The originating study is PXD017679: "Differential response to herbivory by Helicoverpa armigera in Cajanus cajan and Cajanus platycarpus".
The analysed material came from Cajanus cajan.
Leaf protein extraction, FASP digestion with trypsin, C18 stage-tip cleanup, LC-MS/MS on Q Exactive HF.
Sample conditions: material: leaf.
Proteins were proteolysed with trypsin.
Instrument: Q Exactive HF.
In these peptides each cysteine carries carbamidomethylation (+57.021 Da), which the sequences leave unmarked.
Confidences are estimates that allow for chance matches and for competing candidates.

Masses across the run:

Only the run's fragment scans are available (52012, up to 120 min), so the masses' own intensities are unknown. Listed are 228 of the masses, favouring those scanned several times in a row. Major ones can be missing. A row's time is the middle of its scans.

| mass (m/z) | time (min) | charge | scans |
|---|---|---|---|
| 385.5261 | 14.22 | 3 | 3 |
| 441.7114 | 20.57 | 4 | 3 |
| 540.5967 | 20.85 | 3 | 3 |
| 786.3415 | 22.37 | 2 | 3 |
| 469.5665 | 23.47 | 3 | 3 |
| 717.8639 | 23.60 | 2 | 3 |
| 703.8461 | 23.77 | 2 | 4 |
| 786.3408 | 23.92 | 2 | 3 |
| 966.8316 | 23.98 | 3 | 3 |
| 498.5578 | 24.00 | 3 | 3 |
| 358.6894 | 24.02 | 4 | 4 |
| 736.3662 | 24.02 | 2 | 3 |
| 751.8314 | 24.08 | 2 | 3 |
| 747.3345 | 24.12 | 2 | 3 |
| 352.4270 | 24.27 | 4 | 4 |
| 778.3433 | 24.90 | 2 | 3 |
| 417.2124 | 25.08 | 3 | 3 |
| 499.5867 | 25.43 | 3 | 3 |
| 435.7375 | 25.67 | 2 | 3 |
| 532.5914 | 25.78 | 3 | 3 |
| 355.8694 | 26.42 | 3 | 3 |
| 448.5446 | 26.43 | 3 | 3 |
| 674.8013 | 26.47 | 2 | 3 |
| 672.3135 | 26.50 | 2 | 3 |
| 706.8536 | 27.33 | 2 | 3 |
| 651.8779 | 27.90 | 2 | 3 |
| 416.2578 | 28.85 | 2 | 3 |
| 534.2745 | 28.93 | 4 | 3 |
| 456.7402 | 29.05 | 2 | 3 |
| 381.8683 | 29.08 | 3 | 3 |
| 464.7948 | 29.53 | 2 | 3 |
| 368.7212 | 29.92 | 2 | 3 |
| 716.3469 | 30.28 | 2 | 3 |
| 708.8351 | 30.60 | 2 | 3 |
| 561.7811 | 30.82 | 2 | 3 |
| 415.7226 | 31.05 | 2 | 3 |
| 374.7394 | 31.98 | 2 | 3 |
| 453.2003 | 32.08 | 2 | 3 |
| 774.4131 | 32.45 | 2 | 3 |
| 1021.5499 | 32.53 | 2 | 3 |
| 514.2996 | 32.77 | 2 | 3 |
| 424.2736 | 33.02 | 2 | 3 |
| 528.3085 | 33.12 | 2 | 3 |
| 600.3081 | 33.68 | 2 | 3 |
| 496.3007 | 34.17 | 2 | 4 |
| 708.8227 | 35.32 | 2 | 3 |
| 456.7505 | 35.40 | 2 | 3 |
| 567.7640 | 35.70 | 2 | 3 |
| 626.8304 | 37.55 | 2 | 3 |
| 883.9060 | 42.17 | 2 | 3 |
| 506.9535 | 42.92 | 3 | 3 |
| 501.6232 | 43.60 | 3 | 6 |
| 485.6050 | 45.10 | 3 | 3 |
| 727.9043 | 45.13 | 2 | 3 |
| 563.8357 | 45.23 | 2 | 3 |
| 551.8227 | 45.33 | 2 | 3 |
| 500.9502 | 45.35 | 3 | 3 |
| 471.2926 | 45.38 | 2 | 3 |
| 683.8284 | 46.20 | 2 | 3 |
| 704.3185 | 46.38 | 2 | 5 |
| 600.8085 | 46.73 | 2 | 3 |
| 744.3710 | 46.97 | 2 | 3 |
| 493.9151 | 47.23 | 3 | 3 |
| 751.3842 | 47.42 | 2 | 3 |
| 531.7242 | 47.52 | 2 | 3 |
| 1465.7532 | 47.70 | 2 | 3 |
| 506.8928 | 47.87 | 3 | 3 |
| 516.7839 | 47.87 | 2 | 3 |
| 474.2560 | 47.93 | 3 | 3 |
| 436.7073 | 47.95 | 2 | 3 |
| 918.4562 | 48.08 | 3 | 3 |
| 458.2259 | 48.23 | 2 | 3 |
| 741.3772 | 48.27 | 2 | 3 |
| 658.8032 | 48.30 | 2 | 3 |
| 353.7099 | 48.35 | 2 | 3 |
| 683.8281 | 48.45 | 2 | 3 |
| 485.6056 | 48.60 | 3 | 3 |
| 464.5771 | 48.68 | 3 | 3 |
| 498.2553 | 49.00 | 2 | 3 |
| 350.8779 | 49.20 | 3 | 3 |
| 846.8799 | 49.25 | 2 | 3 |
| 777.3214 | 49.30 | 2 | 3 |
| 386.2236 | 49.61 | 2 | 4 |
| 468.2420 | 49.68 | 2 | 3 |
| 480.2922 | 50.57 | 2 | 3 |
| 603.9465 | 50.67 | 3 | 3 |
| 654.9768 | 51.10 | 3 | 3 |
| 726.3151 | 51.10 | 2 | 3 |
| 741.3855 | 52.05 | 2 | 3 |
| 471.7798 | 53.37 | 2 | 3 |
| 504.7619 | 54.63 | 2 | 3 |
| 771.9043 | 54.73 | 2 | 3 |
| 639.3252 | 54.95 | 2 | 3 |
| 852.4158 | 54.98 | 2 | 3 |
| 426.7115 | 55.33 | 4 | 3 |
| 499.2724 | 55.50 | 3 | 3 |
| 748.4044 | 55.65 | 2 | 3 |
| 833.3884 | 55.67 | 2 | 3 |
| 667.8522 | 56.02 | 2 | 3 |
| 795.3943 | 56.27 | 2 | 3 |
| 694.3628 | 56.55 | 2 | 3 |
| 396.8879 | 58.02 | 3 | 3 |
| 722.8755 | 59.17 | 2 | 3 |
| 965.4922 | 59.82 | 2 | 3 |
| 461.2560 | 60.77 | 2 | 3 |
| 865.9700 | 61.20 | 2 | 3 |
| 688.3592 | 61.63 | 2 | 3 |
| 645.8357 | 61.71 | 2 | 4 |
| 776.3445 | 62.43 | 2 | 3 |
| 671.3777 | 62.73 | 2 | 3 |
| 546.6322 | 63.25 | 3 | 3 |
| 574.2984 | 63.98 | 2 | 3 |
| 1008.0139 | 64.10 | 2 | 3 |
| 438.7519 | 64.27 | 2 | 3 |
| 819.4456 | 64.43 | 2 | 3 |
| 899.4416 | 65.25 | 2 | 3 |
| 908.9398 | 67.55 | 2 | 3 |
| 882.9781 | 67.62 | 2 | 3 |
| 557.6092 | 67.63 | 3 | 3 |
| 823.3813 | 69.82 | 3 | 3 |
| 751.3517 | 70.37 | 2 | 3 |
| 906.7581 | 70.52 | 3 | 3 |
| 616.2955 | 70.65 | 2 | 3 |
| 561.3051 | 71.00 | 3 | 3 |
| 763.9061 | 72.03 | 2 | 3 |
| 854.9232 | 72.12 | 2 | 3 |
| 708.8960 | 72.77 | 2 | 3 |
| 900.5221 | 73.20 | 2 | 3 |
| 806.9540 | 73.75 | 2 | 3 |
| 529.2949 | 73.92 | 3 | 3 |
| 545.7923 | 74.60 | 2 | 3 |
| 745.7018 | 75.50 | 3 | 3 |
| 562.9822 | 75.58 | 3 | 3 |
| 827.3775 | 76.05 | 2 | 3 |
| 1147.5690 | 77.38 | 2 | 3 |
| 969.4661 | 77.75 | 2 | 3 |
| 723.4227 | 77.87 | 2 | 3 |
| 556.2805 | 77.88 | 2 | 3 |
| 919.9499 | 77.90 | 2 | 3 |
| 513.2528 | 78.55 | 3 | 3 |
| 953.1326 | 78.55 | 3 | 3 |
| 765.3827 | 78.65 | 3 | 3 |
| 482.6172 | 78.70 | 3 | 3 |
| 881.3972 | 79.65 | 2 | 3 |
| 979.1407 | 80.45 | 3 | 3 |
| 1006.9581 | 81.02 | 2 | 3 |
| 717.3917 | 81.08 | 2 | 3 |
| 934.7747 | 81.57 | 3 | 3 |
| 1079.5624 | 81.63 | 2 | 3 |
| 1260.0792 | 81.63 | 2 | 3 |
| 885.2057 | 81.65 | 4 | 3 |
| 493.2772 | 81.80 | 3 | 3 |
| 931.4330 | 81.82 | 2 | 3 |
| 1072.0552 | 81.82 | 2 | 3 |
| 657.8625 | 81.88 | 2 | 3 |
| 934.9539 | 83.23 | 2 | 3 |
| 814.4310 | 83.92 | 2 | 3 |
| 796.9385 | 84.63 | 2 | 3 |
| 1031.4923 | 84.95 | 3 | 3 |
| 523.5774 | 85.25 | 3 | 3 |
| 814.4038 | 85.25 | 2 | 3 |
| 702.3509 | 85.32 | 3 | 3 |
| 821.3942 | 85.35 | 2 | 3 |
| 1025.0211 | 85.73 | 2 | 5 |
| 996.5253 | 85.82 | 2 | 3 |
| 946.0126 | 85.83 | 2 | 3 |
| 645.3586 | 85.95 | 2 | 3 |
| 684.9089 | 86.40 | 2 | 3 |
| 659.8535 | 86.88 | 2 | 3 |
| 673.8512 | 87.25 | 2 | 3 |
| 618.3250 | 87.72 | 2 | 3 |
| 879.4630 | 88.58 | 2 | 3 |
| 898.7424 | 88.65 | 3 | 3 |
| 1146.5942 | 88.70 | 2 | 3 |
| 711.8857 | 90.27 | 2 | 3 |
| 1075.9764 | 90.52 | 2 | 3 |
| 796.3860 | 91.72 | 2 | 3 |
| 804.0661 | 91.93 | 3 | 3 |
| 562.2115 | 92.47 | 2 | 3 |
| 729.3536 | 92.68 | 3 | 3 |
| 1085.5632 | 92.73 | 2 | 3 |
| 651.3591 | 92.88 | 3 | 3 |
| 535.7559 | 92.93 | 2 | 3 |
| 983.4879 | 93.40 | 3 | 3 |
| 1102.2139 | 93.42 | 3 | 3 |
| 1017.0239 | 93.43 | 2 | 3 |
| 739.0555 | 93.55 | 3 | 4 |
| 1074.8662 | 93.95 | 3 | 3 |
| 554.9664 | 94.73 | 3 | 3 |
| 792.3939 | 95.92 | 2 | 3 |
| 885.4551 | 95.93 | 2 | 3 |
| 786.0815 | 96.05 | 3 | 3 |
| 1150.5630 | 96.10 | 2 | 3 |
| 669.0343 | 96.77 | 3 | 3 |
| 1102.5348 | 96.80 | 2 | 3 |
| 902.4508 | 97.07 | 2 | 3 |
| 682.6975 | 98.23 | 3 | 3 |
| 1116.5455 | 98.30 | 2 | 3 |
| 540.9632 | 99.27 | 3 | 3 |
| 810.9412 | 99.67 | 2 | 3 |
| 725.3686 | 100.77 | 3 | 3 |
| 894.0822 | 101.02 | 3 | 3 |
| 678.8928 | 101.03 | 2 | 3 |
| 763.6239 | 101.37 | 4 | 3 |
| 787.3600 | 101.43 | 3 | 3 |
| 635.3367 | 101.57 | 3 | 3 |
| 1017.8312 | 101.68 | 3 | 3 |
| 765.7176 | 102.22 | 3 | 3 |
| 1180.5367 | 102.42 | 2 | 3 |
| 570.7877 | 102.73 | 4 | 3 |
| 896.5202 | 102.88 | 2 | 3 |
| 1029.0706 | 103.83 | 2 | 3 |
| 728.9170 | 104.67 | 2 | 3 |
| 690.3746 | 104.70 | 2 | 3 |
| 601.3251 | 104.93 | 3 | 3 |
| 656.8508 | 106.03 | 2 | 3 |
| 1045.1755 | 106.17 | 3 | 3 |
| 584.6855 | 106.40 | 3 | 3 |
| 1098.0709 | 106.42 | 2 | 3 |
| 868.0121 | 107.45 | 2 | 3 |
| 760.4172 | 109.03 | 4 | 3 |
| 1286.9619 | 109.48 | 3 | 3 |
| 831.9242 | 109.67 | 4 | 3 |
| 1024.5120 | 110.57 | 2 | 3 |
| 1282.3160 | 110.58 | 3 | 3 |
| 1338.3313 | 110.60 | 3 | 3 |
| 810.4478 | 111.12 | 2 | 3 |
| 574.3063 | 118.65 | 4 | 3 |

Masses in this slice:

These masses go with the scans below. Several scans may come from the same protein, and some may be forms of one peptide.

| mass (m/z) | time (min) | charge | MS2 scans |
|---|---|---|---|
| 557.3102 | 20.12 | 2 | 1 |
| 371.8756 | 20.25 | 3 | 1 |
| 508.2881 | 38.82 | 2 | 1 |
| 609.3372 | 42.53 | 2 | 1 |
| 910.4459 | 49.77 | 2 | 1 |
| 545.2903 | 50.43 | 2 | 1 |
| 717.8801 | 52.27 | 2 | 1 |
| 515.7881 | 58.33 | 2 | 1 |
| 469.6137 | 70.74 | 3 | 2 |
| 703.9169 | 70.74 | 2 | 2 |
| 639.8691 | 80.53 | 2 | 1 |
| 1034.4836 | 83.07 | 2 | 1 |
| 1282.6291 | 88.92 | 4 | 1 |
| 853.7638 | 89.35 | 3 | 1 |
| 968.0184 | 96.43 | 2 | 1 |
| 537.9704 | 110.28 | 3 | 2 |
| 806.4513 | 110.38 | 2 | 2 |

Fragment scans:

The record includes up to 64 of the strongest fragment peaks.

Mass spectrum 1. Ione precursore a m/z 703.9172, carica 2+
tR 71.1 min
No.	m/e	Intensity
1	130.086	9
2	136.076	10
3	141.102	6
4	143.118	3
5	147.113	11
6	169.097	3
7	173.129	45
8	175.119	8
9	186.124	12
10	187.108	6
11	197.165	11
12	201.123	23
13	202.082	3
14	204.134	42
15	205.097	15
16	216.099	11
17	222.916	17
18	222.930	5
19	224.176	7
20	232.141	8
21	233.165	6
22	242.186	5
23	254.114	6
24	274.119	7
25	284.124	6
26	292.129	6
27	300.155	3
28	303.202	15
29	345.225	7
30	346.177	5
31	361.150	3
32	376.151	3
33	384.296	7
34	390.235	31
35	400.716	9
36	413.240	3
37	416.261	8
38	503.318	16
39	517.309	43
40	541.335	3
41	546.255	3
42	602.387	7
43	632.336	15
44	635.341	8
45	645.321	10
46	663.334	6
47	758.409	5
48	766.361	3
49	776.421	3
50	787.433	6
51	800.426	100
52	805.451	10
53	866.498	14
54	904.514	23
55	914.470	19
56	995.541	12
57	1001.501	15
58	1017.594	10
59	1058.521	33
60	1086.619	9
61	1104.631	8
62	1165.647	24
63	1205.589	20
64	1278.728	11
First choice: KLGLEYTVISVGK
Reliability: secure, 99%
Other possibilities: nothing close
Annotation:
130.086 → y1-NH3
136.076 → imm Y
147.113 → y1
186.124 → y2-H2O
187.108 → y2-NH3
204.134 → y2
224.176 → b2-H2O
242.186 → b2
300.155 → internal GLE
303.202 → y3
390.235 → y4
413.240 → internal LGLE
503.318 → y5
541.335 → b5
602.387 → y6
787.433 → b7-H2O
805.451 → b7
866.498 → y8
904.514 → b8
995.541 → y9
1017.594 → b9
1086.619 → b10-H2O
1104.631 → b10
1165.647 → y11
1278.728 → y12
Another precursor seems to contribute: SLFGSNPADSALAR [z=2] - y1 175.119, b2 201.123, y5 517.309, y6 632.336, y8 800.426, y9 914.470, y10 1001.501, y11 1058.521, y12 1205.589

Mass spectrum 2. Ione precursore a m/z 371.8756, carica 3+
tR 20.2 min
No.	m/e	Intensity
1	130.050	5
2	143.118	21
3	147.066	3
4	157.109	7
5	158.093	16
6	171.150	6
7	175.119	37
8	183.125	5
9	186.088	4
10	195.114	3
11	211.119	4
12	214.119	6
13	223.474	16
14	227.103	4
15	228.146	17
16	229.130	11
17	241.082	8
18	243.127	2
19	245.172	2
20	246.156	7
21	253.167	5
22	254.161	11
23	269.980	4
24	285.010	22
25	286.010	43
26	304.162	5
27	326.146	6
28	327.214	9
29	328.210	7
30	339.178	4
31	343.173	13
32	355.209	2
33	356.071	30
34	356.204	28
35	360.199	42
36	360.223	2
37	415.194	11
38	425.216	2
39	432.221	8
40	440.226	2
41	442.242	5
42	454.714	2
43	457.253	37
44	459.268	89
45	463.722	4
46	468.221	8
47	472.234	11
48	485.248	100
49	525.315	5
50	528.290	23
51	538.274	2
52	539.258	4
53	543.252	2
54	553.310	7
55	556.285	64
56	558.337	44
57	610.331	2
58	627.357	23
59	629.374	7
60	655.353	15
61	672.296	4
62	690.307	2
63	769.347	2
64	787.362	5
First choice: RAQEAVVNAR
Reliability: secure, 99%
Other possibilities: nothing close
Annotation:
157.109 → y1-H2O
158.093 → y1-NH3
175.119 → y1
186.088 → internal NA
211.119 → b2-NH3
214.119 → internal VN
228.146 → b2
229.130 → y2-NH3
243.127 → b4(2+)
246.156 → y2
328.210 → a3
339.178 → b3-NH3
343.173 → y3-NH3
356.204 → b3
360.199 → y3
442.242 → y4-NH3
457.253 → a4
459.268 → y4
468.221 → b4-NH3
485.248 → b4
528.290 → a5
538.274 → b5-H2O
539.258 → b5-NH3
556.285 → b5
558.337 → y5
627.357 → a6
629.374 → y6
655.353 → b6

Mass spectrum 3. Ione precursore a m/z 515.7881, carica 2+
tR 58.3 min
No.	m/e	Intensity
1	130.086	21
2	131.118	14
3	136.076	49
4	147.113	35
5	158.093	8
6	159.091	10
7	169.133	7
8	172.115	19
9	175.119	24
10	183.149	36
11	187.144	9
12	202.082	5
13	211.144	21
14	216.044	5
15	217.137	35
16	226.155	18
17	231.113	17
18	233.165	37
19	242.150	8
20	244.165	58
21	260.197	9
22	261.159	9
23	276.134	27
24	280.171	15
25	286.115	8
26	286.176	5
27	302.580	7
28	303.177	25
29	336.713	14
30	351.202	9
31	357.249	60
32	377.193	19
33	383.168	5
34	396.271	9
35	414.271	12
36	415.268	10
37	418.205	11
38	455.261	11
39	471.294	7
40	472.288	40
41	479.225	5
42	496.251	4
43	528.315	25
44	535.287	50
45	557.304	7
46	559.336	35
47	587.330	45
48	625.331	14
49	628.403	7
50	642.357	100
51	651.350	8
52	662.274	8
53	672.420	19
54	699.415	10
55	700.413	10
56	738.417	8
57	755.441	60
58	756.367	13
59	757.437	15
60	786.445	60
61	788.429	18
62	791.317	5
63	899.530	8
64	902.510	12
First choice: GAFLNGNPIK
Reliability: secure, 99%
Other possibilities: nothing close
Annotation:
130.086 → y1-NH3
147.113 → y1
260.197 → y2
276.134 → b3
286.115 → internal NGN
357.249 → y3
383.168 → internal NGNP
471.294 → y4
528.315 → y5
625.331 → y6-NH3
642.357 → y6
738.417 → y7-NH3
755.441 → y7
902.510 → y8

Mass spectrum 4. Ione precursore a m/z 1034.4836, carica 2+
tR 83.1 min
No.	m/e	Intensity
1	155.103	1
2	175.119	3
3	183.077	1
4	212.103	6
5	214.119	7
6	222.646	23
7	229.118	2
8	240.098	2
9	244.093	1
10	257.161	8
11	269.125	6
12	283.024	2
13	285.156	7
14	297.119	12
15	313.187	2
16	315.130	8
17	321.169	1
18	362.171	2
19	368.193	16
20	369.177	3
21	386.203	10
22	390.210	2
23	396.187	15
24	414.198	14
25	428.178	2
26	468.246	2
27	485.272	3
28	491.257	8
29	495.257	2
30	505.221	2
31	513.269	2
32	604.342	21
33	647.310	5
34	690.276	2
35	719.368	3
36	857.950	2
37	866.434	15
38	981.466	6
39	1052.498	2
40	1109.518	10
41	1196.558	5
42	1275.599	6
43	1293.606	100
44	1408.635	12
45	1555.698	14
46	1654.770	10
First choice: EAGGVVFDPSGADFDITSQR
Reliability: secure, 99%
Other possibilities: nothing close
Annotation:
175.119 → y1
183.077 → b2-H2O
214.119 → internal GGV
229.118 → internal DI
240.098 → b3-H2O
244.093 → internal GAD
285.156 → internal AGGV
297.119 → b4-H2O
313.187 → internal GGVV
315.130 → b4
362.171 → internal VFD
386.203 → a5
390.210 → y3
396.187 → b5-H2O
414.198 → b5
428.178 → internal PSGAD
485.272 → a6
491.257 → y4
495.257 → b6-H2O
513.269 → b6
604.342 → y5
647.310 → y12(2+)
719.368 → y6
866.434 → y7
981.466 → y8
1052.498 → y9
1109.518 → y10
1196.558 → y11
1275.599 → y12-H2O
1293.606 → y12
1408.635 → y13
1555.698 → y14
1654.770 → y15

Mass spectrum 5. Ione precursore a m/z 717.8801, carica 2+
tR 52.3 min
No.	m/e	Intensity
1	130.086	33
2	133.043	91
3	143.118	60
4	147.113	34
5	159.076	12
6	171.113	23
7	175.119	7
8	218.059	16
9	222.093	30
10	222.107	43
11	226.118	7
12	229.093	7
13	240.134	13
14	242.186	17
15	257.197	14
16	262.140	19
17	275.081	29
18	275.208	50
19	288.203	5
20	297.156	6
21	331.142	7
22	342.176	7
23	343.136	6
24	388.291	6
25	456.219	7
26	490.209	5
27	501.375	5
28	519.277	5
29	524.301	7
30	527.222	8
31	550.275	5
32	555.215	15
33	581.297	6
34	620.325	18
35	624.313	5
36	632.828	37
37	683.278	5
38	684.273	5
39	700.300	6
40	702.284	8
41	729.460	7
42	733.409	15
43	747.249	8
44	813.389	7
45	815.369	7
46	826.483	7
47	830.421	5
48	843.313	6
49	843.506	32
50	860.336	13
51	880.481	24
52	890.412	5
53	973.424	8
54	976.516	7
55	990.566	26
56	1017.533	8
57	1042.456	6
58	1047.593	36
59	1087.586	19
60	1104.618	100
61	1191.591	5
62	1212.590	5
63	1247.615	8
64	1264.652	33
First choice: GLCGGFNNNIIKK
Reliability: secure, 99%
Other possibilities: nothing close
Annotation:
130.086 → y1-NH3
133.043 → imm C(cam)
143.118 → a2
147.113 → y1
171.113 → b2
218.059 → internal CG
229.093 → internal NN
242.186 → internal IK
257.197 → y2-H2O
275.081 → internal CGG
275.208 → y2
331.142 → b3
342.176 → internal NNI
343.136 → internal NNN
388.291 → y3
456.219 → internal NNNI
501.375 → y4
524.301 → y9(2+)
624.313 → y11-NH3(2+)
632.828 → y11(2+)
729.460 → y6
826.483 → y7-NH3
843.506 → y7
990.566 → y8
1047.593 → y9
1087.586 → y10-NH3
1104.618 → y10
1247.615 → y11-NH3
1264.652 → y11
Another precursor seems to contribute: SADGSHFLTGSLDK [z=2] - b2 159.076, y2 262.140, y5 519.277, b6 555.215, y6 620.325, b7 702.284, y7 733.409, b8 815.369, y8 880.481, y9 1017.533

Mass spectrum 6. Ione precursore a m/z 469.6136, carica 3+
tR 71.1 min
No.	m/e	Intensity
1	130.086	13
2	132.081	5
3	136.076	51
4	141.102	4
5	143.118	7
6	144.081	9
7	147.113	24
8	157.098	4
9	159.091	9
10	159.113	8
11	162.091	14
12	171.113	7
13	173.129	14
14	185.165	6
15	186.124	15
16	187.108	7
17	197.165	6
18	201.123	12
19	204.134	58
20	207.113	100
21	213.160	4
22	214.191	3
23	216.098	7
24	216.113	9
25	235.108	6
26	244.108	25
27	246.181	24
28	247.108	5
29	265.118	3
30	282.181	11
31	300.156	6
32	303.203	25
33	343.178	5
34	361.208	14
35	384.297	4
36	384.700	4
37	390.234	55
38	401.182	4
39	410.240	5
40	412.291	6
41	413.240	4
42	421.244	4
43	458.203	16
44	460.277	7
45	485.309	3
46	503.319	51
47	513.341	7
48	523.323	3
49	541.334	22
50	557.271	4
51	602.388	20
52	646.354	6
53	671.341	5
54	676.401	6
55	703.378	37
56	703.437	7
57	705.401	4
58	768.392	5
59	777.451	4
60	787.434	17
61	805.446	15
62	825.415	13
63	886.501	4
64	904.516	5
The same neutral mass as scan 1, at another charge and at about the same time. The peaks in common include that scan's b7, b8, y1, y2, y3, y4, y5 and y6.
First choice: KLGLEYTVISVGK
Reliability: secure, 99%
Other possibilities: nothing close
Annotation:
130.086 → y1-NH3
136.076 → imm Y
141.102 → b3-H2O(2+)
143.118 → internal LG-CO
147.113 → y1
157.098 → internal VG
171.113 → internal LG
173.129 → internal TV-CO
185.165 → internal VI-CO
186.124 → y2-H2O
187.108 → y2-NH3
201.123 → internal TV
204.134 → y2
213.160 → internal VI
214.191 → a2
247.108 → internal YT-H2O
265.118 → internal YT
282.181 → b3-NH3
300.156 → internal GLE
303.203 → y3
384.297 → a4
390.234 → y4
412.291 → b4
413.240 → internal LGLE
485.309 → y5-H2O
503.319 → y5
513.341 → a5
523.323 → b5-H2O
541.334 → b5
602.388 → y6
703.437 → y7
777.451 → a7
787.434 → b7-H2O
805.446 → b7
886.501 → b8-H2O
904.516 → b8

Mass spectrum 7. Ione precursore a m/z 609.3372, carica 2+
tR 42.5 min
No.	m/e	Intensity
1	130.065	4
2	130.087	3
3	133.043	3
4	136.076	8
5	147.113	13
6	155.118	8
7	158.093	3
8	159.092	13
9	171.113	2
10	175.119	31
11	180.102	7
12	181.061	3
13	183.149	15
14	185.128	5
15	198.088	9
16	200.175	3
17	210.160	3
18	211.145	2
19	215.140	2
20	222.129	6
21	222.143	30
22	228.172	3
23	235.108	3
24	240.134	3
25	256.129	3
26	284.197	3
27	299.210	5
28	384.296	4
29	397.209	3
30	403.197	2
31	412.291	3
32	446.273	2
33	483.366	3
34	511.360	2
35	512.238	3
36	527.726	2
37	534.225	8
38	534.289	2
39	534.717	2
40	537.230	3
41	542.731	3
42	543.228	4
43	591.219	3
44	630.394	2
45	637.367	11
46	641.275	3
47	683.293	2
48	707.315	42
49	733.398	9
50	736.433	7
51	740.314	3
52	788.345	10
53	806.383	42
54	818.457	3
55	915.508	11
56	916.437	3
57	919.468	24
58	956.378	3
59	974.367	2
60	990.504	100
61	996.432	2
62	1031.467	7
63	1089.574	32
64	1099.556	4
First choice: KVALVVCTGDR
Reliability: secure, 99%
Other possibilities: nothing close
Annotation:
133.043 → imm C(cam)
158.093 → y1-NH3
171.113 → internal VA
175.119 → y1
185.128 → internal AL
200.175 → a2
210.160 → b2-H2O
211.145 → b2-NH3
228.172 → b2
284.197 → internal VAL
299.210 → b3
384.296 → a4
412.291 → b4
483.366 → a5
511.360 → b5
591.219 → y5-NH3
707.315 → y6
806.383 → y7
919.468 → y8
990.504 → y9
1089.574 → y10

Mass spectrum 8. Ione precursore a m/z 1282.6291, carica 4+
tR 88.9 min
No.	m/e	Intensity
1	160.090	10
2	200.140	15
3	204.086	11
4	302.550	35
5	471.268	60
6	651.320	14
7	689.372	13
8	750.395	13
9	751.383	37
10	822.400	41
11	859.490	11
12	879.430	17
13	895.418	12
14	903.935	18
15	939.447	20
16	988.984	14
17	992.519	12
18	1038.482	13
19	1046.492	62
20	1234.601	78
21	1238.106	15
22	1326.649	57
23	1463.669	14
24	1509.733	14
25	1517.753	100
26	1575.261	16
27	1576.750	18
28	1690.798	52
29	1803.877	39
First choice: unassigned

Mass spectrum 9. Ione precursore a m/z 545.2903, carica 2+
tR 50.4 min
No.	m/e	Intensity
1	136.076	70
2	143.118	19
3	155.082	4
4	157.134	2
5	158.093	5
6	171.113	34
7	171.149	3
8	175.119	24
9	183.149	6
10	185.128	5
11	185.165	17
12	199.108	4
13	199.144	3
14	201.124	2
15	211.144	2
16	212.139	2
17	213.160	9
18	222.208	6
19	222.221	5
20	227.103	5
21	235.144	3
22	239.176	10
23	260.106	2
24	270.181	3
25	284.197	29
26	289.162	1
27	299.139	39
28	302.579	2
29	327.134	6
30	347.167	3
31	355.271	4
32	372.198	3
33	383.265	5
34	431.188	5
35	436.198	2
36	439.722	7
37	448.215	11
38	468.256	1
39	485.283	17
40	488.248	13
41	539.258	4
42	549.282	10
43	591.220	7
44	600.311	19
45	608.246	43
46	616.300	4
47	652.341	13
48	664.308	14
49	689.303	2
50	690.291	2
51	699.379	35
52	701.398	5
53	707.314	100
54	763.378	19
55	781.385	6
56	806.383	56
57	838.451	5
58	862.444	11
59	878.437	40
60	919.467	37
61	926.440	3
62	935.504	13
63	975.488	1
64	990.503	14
Against scan 7, this peptide measures about 128.09 Da lighter. Shared peaks include that scan's y1, y6, y7, y8 and y9. Shifted by that mass: scan 7's b3 to 171.113 (b2 here), b4 to 284.197 (b3 here), b5 to 383.265 (b4 here).
First choice: VALVVCTGDR
Reliability: secure, 99%
Other possibilities: nothing close
Annotation:
143.118 → a2
157.134 → internal AL-CO
158.093 → y1-NH3
171.113 → b2
171.149 → internal VV-CO
175.119 → y1
185.128 → internal AL
185.165 → internal LV-CO
199.144 → internal VV
213.160 → internal LV
260.106 → internal VC
284.197 → b3
347.167 → y3
355.271 → a4
383.265 → b4
431.188 → y4-NH3
448.215 → y4
591.220 → y5-NH3
608.246 → y5
689.303 → y6-H2O
690.291 → y6-NH3
707.314 → y6
806.383 → y7
919.467 → y8
990.503 → y9

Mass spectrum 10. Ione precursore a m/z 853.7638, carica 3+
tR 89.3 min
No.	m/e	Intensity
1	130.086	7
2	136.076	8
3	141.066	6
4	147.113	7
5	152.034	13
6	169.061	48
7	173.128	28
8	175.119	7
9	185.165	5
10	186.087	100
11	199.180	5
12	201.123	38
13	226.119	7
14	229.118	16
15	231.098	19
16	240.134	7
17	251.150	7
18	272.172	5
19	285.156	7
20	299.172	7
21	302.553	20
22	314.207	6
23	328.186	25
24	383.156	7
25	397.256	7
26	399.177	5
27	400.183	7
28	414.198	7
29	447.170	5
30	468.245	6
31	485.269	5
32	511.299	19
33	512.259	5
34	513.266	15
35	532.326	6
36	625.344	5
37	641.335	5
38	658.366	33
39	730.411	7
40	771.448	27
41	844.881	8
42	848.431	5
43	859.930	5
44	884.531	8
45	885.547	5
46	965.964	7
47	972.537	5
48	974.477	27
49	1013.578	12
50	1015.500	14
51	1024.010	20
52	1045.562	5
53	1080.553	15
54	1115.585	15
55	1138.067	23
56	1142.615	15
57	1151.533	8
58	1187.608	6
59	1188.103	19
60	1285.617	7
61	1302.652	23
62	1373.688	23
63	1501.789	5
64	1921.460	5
First choice: GQVDLVTETDKACEELIFNHLK
Reliability: secure, 99%
Other possibilities: nothing close
Annotation:
130.086 → y1-NH3
147.113 → y1
169.061 → b2-NH3
173.128 → internal VT-CO
186.087 → b2
201.123 → internal VT
229.118 → internal DL
231.098 → internal TE
251.150 → internal HL
285.156 → b3
314.207 → internal LVT
328.186 → internal VDL
383.156 → b4-NH3
397.256 → y3
399.177 → internal FNH
400.183 → b4
447.170 → internal TETD
485.269 → a5
511.299 → y4
512.259 → internal IFNH
513.266 → b5
641.335 → y5-NH3
658.366 → y5
771.448 → y6
884.531 → y7
965.964 → y16-NH3(2+)
974.477 → y16(2+)
1013.578 → y8
1015.500 → y17-NH3(2+)
1024.010 → y17(2+)
1080.553 → y18(2+)
1138.067 → y19(2+)
1142.615 → y9
1187.608 → y20(2+)
1285.617 → y10-NH3
1302.652 → y10
1373.688 → y11
1501.789 → y12

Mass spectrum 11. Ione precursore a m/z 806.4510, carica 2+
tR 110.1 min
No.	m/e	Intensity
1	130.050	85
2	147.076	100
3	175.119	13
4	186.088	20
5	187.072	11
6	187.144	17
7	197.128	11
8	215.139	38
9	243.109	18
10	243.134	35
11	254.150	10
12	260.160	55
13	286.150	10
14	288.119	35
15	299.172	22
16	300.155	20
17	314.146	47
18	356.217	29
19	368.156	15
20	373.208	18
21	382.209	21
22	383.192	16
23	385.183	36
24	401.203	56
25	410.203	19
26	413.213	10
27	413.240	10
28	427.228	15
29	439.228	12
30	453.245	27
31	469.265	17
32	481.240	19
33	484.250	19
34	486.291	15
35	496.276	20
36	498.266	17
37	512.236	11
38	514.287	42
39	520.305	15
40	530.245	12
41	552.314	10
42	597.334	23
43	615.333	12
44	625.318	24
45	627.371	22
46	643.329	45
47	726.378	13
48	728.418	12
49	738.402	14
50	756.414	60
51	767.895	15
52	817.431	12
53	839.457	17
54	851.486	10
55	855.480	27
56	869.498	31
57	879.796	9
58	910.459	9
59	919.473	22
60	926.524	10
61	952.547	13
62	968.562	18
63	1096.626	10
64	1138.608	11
First choice: ITGEILEIVAGANALQ
Reliability: secure, 99%
Other possibilities: nothing close
Annotation:
130.050 → y1-NH3
147.076 → y1
186.088 → internal AN
187.072 → internal GE
187.144 → a2
197.128 → b2-H2O
215.139 → b2
243.109 → internal GAN
243.134 → y2-NH3
254.150 → b3-H2O
260.160 → y2
288.119 → internal TGE
299.172 → internal NAL
300.155 → internal GEI
314.146 → internal AGAN
356.217 → internal EIL
373.208 → a4
383.192 → b4-H2O
401.203 → b4
413.240 → internal GEIL
427.228 → y4-H2O
486.291 → a5
496.276 → b5-H2O
514.287 → b5
627.371 → b6
726.378 → y8-NH3
728.418 → a7
738.402 → b7-H2O
756.414 → b7
839.457 → y9-NH3
851.486 → b8-H2O
869.498 → b8
968.562 → b9
1096.626 → b11

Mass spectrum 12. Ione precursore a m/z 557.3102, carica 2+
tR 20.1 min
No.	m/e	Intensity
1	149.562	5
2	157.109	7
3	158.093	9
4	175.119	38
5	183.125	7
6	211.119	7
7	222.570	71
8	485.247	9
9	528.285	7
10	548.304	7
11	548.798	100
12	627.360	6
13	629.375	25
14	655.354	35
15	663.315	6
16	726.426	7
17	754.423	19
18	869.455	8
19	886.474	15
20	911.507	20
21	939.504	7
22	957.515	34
The same neutral mass as scan 2, at another charge and at about the same time. Shared peaks include scan 2's b4, b6, y1 and y6.
First choice: RAQEAVVNAR
Reliability: secure, 99%
Other possibilities: nothing close
Annotation:
157.109 → y1-H2O
158.093 → y1-NH3
175.119 → y1
211.119 → b2-NH3
485.247 → b4
548.304 → p-H2O(2+)
548.798 → p-NH3(2+)
627.360 → a6
629.375 → y6
655.354 → b6
726.426 → a7
754.423 → b7
869.455 → y8-NH3
886.474 → y8
911.507 → a9
939.504 → b9
957.515 → y9

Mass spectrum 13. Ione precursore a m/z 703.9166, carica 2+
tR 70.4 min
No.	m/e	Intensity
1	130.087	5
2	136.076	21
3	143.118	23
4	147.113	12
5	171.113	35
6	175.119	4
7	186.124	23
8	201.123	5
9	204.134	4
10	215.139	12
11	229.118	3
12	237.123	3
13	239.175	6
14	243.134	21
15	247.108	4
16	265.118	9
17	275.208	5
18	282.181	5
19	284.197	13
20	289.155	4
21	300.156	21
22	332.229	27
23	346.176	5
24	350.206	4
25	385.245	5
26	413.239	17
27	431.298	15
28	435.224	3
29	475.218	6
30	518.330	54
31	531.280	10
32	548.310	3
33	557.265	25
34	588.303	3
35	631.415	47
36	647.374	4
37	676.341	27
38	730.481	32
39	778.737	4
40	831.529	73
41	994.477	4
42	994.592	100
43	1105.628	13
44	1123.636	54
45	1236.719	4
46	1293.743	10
First choice: LGLEYTVISVGKK
Reliability: secure, 99%
Other possibilities: nothing close
Annotation:
130.087 → y1-NH3
136.076 → imm Y
143.118 → a2
147.113 → y1
171.113 → b2
186.124 → internal GK
201.123 → internal TV
215.139 → internal LE-CO
237.123 → internal YT-CO
243.134 → internal LE
247.108 → internal YT-H2O
265.118 → internal YT
275.208 → y2
284.197 → b3
300.156 → internal GLE
332.229 → y3
385.245 → a4
413.239 → b4
431.298 → y4
518.330 → y5
631.415 → y6
647.374 → y12(2+)
730.481 → y7
831.529 → y8
994.592 → y9
1105.628 → y10-H2O
1123.636 → y10
1236.719 → y11
1293.743 → y12

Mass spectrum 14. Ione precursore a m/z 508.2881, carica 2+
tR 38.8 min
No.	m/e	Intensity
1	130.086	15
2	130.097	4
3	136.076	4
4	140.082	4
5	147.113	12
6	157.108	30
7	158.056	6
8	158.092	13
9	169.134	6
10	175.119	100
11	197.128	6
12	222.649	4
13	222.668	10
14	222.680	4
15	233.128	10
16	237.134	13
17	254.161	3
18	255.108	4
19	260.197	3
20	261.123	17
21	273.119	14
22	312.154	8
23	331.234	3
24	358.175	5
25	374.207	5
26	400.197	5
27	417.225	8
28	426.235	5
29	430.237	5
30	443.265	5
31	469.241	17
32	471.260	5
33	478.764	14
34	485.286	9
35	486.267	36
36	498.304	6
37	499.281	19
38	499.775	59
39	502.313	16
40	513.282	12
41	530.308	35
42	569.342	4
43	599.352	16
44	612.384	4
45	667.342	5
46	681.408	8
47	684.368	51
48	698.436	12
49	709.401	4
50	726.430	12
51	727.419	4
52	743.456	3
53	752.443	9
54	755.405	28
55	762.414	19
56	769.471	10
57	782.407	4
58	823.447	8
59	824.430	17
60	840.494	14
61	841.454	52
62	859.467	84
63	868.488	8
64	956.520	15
First choice: RPYIPVDR
Reliability: secure, 99%
Other possibilities: nothing close
Annotation:
136.076 → imm Y
157.108 → y1-H2O
158.092 → y1-NH3
169.134 → internal PV-CO
175.119 → y1
197.128 → internal PV
233.128 → internal PY-CO
237.134 → b2-NH3
254.161 → b2
261.123 → internal PY
273.119 → y2-NH3
312.154 → internal PVD
374.207 → internal PYI
400.197 → b3-NH3
417.225 → b3
430.237 → y7(2+)
469.241 → y4-NH3
471.260 → internal PYIP
486.267 → y4
499.281 → p-H2O(2+)
499.775 → p-NH3(2+)
502.313 → a4
513.282 → b4-NH3
530.308 → b4
599.352 → y5
698.436 → a6
709.401 → b6-NH3
726.430 → b6
762.414 → y6
823.447 → b7-H2O
824.430 → b7-NH3
841.454 → b7
859.467 → y7

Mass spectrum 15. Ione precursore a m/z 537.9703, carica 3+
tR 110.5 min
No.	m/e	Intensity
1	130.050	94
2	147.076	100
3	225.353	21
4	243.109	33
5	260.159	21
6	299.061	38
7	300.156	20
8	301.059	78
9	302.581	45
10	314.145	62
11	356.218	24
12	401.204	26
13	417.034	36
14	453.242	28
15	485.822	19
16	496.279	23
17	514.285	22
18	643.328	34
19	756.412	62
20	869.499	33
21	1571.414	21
Same neutral mass as scan 11, in a different charge state and at about the same time. The peaks in common include that scan's b4, b5, b7, b8, y1 and y2.
First choice: ITGEILEIVAGANALQ
Reliability: probable, 90%
Other possibilities: nothing close
Annotation:
130.050 → y1-NH3
147.076 → y1
243.109 → internal GAN
260.159 → y2
300.156 → internal GEI
314.145 → internal AGAN
356.218 → internal EIL
401.204 → b4
496.279 → b5-H2O
514.285 → b5
756.412 → b7
869.499 → b8

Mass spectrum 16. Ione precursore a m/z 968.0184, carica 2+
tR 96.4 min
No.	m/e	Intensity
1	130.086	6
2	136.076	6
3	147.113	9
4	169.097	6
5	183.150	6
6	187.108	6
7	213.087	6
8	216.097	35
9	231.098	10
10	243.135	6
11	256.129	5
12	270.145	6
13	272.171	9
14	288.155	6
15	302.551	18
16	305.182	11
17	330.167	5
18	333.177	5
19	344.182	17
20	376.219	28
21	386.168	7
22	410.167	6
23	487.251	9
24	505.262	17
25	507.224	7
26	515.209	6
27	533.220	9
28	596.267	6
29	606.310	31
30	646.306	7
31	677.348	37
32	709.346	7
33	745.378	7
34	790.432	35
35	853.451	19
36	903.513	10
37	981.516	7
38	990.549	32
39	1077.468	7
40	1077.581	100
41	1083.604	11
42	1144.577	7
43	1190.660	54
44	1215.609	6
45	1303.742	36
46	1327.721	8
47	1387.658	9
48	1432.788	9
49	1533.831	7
First choice: VSSQTELISSLLATEAGTK
Reliability: secure, 99%
Other possibilities: nothing close
Annotation:
130.086 → y1-NH3
147.113 → y1
169.097 → b2-H2O
187.108 → b2
213.087 → internal TE-H2O
216.097 → internal SQ
231.098 → internal TE
243.135 → internal EL
256.129 → b3-H2O
288.155 → y3-NH3
305.182 → y3
344.182 → internal TEL
376.219 → y4
487.251 → y5-H2O
505.262 → y5
606.310 → y6
677.348 → y7
745.378 → b7
790.432 → y8
903.513 → y9
990.549 → y10
1077.581 → y11
1190.660 → y12
1303.742 → y13
1432.788 → y14
1533.831 → y15

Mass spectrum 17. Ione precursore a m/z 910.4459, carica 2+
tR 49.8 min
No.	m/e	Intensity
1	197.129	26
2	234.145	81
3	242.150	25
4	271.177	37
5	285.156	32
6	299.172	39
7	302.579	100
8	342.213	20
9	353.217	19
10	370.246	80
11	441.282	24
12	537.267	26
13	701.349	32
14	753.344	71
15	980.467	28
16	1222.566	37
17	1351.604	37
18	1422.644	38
First choice: no peptide assigned

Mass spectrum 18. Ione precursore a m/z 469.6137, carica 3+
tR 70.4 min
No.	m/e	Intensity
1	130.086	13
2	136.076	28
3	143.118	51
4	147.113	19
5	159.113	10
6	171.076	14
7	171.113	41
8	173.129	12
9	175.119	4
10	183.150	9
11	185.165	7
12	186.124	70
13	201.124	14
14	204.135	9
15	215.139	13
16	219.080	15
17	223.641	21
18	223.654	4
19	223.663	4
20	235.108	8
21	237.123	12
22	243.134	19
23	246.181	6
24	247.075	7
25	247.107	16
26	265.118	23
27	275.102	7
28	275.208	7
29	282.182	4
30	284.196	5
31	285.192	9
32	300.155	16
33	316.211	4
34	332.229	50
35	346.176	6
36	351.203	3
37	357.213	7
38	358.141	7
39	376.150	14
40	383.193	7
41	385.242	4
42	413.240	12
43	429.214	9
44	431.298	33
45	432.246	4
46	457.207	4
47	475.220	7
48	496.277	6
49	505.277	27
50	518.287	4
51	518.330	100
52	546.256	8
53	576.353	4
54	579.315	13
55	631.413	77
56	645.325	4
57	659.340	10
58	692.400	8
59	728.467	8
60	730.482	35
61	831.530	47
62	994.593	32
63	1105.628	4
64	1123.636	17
Same neutral mass as scan 13, in a different charge state and at about the same time. Recurring here: that scan's y3, y4, y5, y6, y7, y8, y9 and y10.
First choice: LGLEYTVISVGKK
Reliability: secure, 99%
Other possibilities: nothing close
Annotation:
130.086 → y1-NH3
136.076 → imm Y
143.118 → a2
147.113 → y1
171.113 → b2
173.129 → internal TV-CO
186.124 → internal GK
201.124 → internal TV
215.139 → internal LE-CO
237.123 → internal YT-CO
243.134 → internal LE
247.107 → internal YT-H2O
265.118 → internal YT
275.208 → y2
284.196 → b3
285.192 → internal VGK
300.155 → internal GLE
316.211 → y6(2+)
332.229 → y3
357.213 → internal ISVG
385.242 → a4
413.240 → b4
431.298 → y4
518.330 → y5
631.413 → y6
659.340 → b6-H2O
730.482 → y7
831.530 → y8
994.593 → y9
1105.628 → y10-H2O
1123.636 → y10

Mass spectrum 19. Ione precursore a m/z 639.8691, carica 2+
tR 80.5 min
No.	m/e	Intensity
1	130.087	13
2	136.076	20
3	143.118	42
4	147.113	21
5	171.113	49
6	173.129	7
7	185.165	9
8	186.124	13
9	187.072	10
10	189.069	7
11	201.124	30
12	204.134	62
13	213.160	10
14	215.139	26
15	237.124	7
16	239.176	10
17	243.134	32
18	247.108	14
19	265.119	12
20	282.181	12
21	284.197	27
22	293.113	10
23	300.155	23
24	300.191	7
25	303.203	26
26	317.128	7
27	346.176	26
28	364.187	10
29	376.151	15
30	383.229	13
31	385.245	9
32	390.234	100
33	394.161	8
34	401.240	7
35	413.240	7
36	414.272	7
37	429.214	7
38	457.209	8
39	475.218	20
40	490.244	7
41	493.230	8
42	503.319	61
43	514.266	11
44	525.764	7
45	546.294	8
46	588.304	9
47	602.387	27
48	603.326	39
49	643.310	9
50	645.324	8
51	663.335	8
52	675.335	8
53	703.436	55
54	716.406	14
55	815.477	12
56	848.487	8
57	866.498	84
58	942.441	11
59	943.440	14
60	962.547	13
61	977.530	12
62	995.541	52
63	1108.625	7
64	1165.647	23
Against scan 13, this peptide measures about 128.10 Da lighter. Shared peaks include scan 13's b2, b3, b4 and y1. Shifted by that mass: that scan's y3 to 204.134 (y2 here), y4 to 303.203 (y3 here), y5 to 390.234 (y4 here), y6 to 503.319 (y5 here), y7 to 602.387 (y6 here).
First choice: LGLEYTVISVGK
Reliability: secure, 99%
Other possibilities: nothing close
Annotation:
130.087 → y1-NH3
136.076 → imm Y
143.118 → a2
147.113 → y1
171.113 → b2
173.129 → internal TV-CO
185.165 → internal VI-CO
186.124 → y2-H2O
201.124 → internal TV
204.134 → y2
213.160 → internal VI
215.139 → internal LE-CO
237.124 → internal YT-CO
243.134 → internal LE
247.108 → internal YT-H2O
265.119 → internal YT
282.181 → internal VIS-H2O
284.197 → b3
293.113 → internal EY
300.155 → internal GLE
300.191 → internal VIS
303.203 → y3
346.176 → internal YTV-H2O
364.187 → internal YTV
376.151 → internal EYT-H2O
385.245 → a4
390.234 → y4
394.161 → internal EYT
401.240 → internal TVIS
413.240 → b4
493.230 → internal EYTV
503.319 → y5
602.387 → y6
703.436 → y7
848.487 → y8-H2O
866.498 → y8
977.530 → y9-H2O
995.541 → y9
1108.625 → y10
1165.647 → y11

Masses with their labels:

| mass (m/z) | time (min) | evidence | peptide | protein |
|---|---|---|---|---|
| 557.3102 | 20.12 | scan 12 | RAQEAVVNAR | F-ATPase gamma subunit (A0A151T6U2) |
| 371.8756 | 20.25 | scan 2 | RAQEAVVNAR | F-ATPase gamma subunit (A0A151T6U2) |
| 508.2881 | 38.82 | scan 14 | RPYIPVDR | F-ATPase gamma subunit (A0A151T6U2) |
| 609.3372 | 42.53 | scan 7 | KVALVVCTGDR | F-ATPase gamma subunit (A0A151T6U2) |
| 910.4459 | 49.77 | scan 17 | unknown | - |
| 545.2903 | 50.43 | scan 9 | VALVVCTGDR | F-ATPase gamma subunit (A0A151T6U2) |
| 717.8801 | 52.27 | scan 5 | GLCGGFNNNIIKK | F-ATPase gamma subunit (A0A151T6U2) |
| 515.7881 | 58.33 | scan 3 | GAFLNGNPIK | Inositol-1-monophosphatase (A0A151T6N2) |
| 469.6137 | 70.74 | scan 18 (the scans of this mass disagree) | LGLEYTVISVGKK | F-ATPase gamma subunit (A0A151T6U2) |
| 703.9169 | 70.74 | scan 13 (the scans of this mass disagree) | LGLEYTVISVGKK | F-ATPase gamma subunit (A0A151T6U2) |
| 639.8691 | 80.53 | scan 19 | LGLEYTVISVGK | F-ATPase gamma subunit (A0A151T6U2) |
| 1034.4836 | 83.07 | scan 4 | EAGGVVFDPSGADFDITSQR | Inositol-1-monophosphatase (A0A151T6N2) |
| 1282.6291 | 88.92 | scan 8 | unknown | - |
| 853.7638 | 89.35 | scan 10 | GQVDLVTETDKACEELIFNHLK | Inositol-1-monophosphatase (A0A151T6N2) |
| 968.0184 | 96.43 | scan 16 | VSSQTELISSLLATEAGTK | Inositol-1-monophosphatase (A0A151T6N2) |
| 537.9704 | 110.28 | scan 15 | ITGEILEIVAGANALQ | F-ATPase gamma subunit (A0A151T6U2) |
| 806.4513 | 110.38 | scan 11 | ITGEILEIVAGANALQ | F-ATPase gamma subunit (A0A151T6U2) |

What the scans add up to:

- Scans 1, 2, 5, 6, 7, 9, 11, 12, 13, 14, 15, 18 and 19: 9 peptides of F-ATPase gamma subunit (KK1_017329, A0A151T6U2). These scans cover residues 85-94, 128-151, 161-174, 182-189 and 232-247 of its 247 residues.
- Scans 3, 4, 10 and 16: 4 peptides of Inositol-1-monophosphatase (KK1_017219, A0A151T6N2). These scans cover residues 56-77, 156-184 and 248-267 of its 287 residues.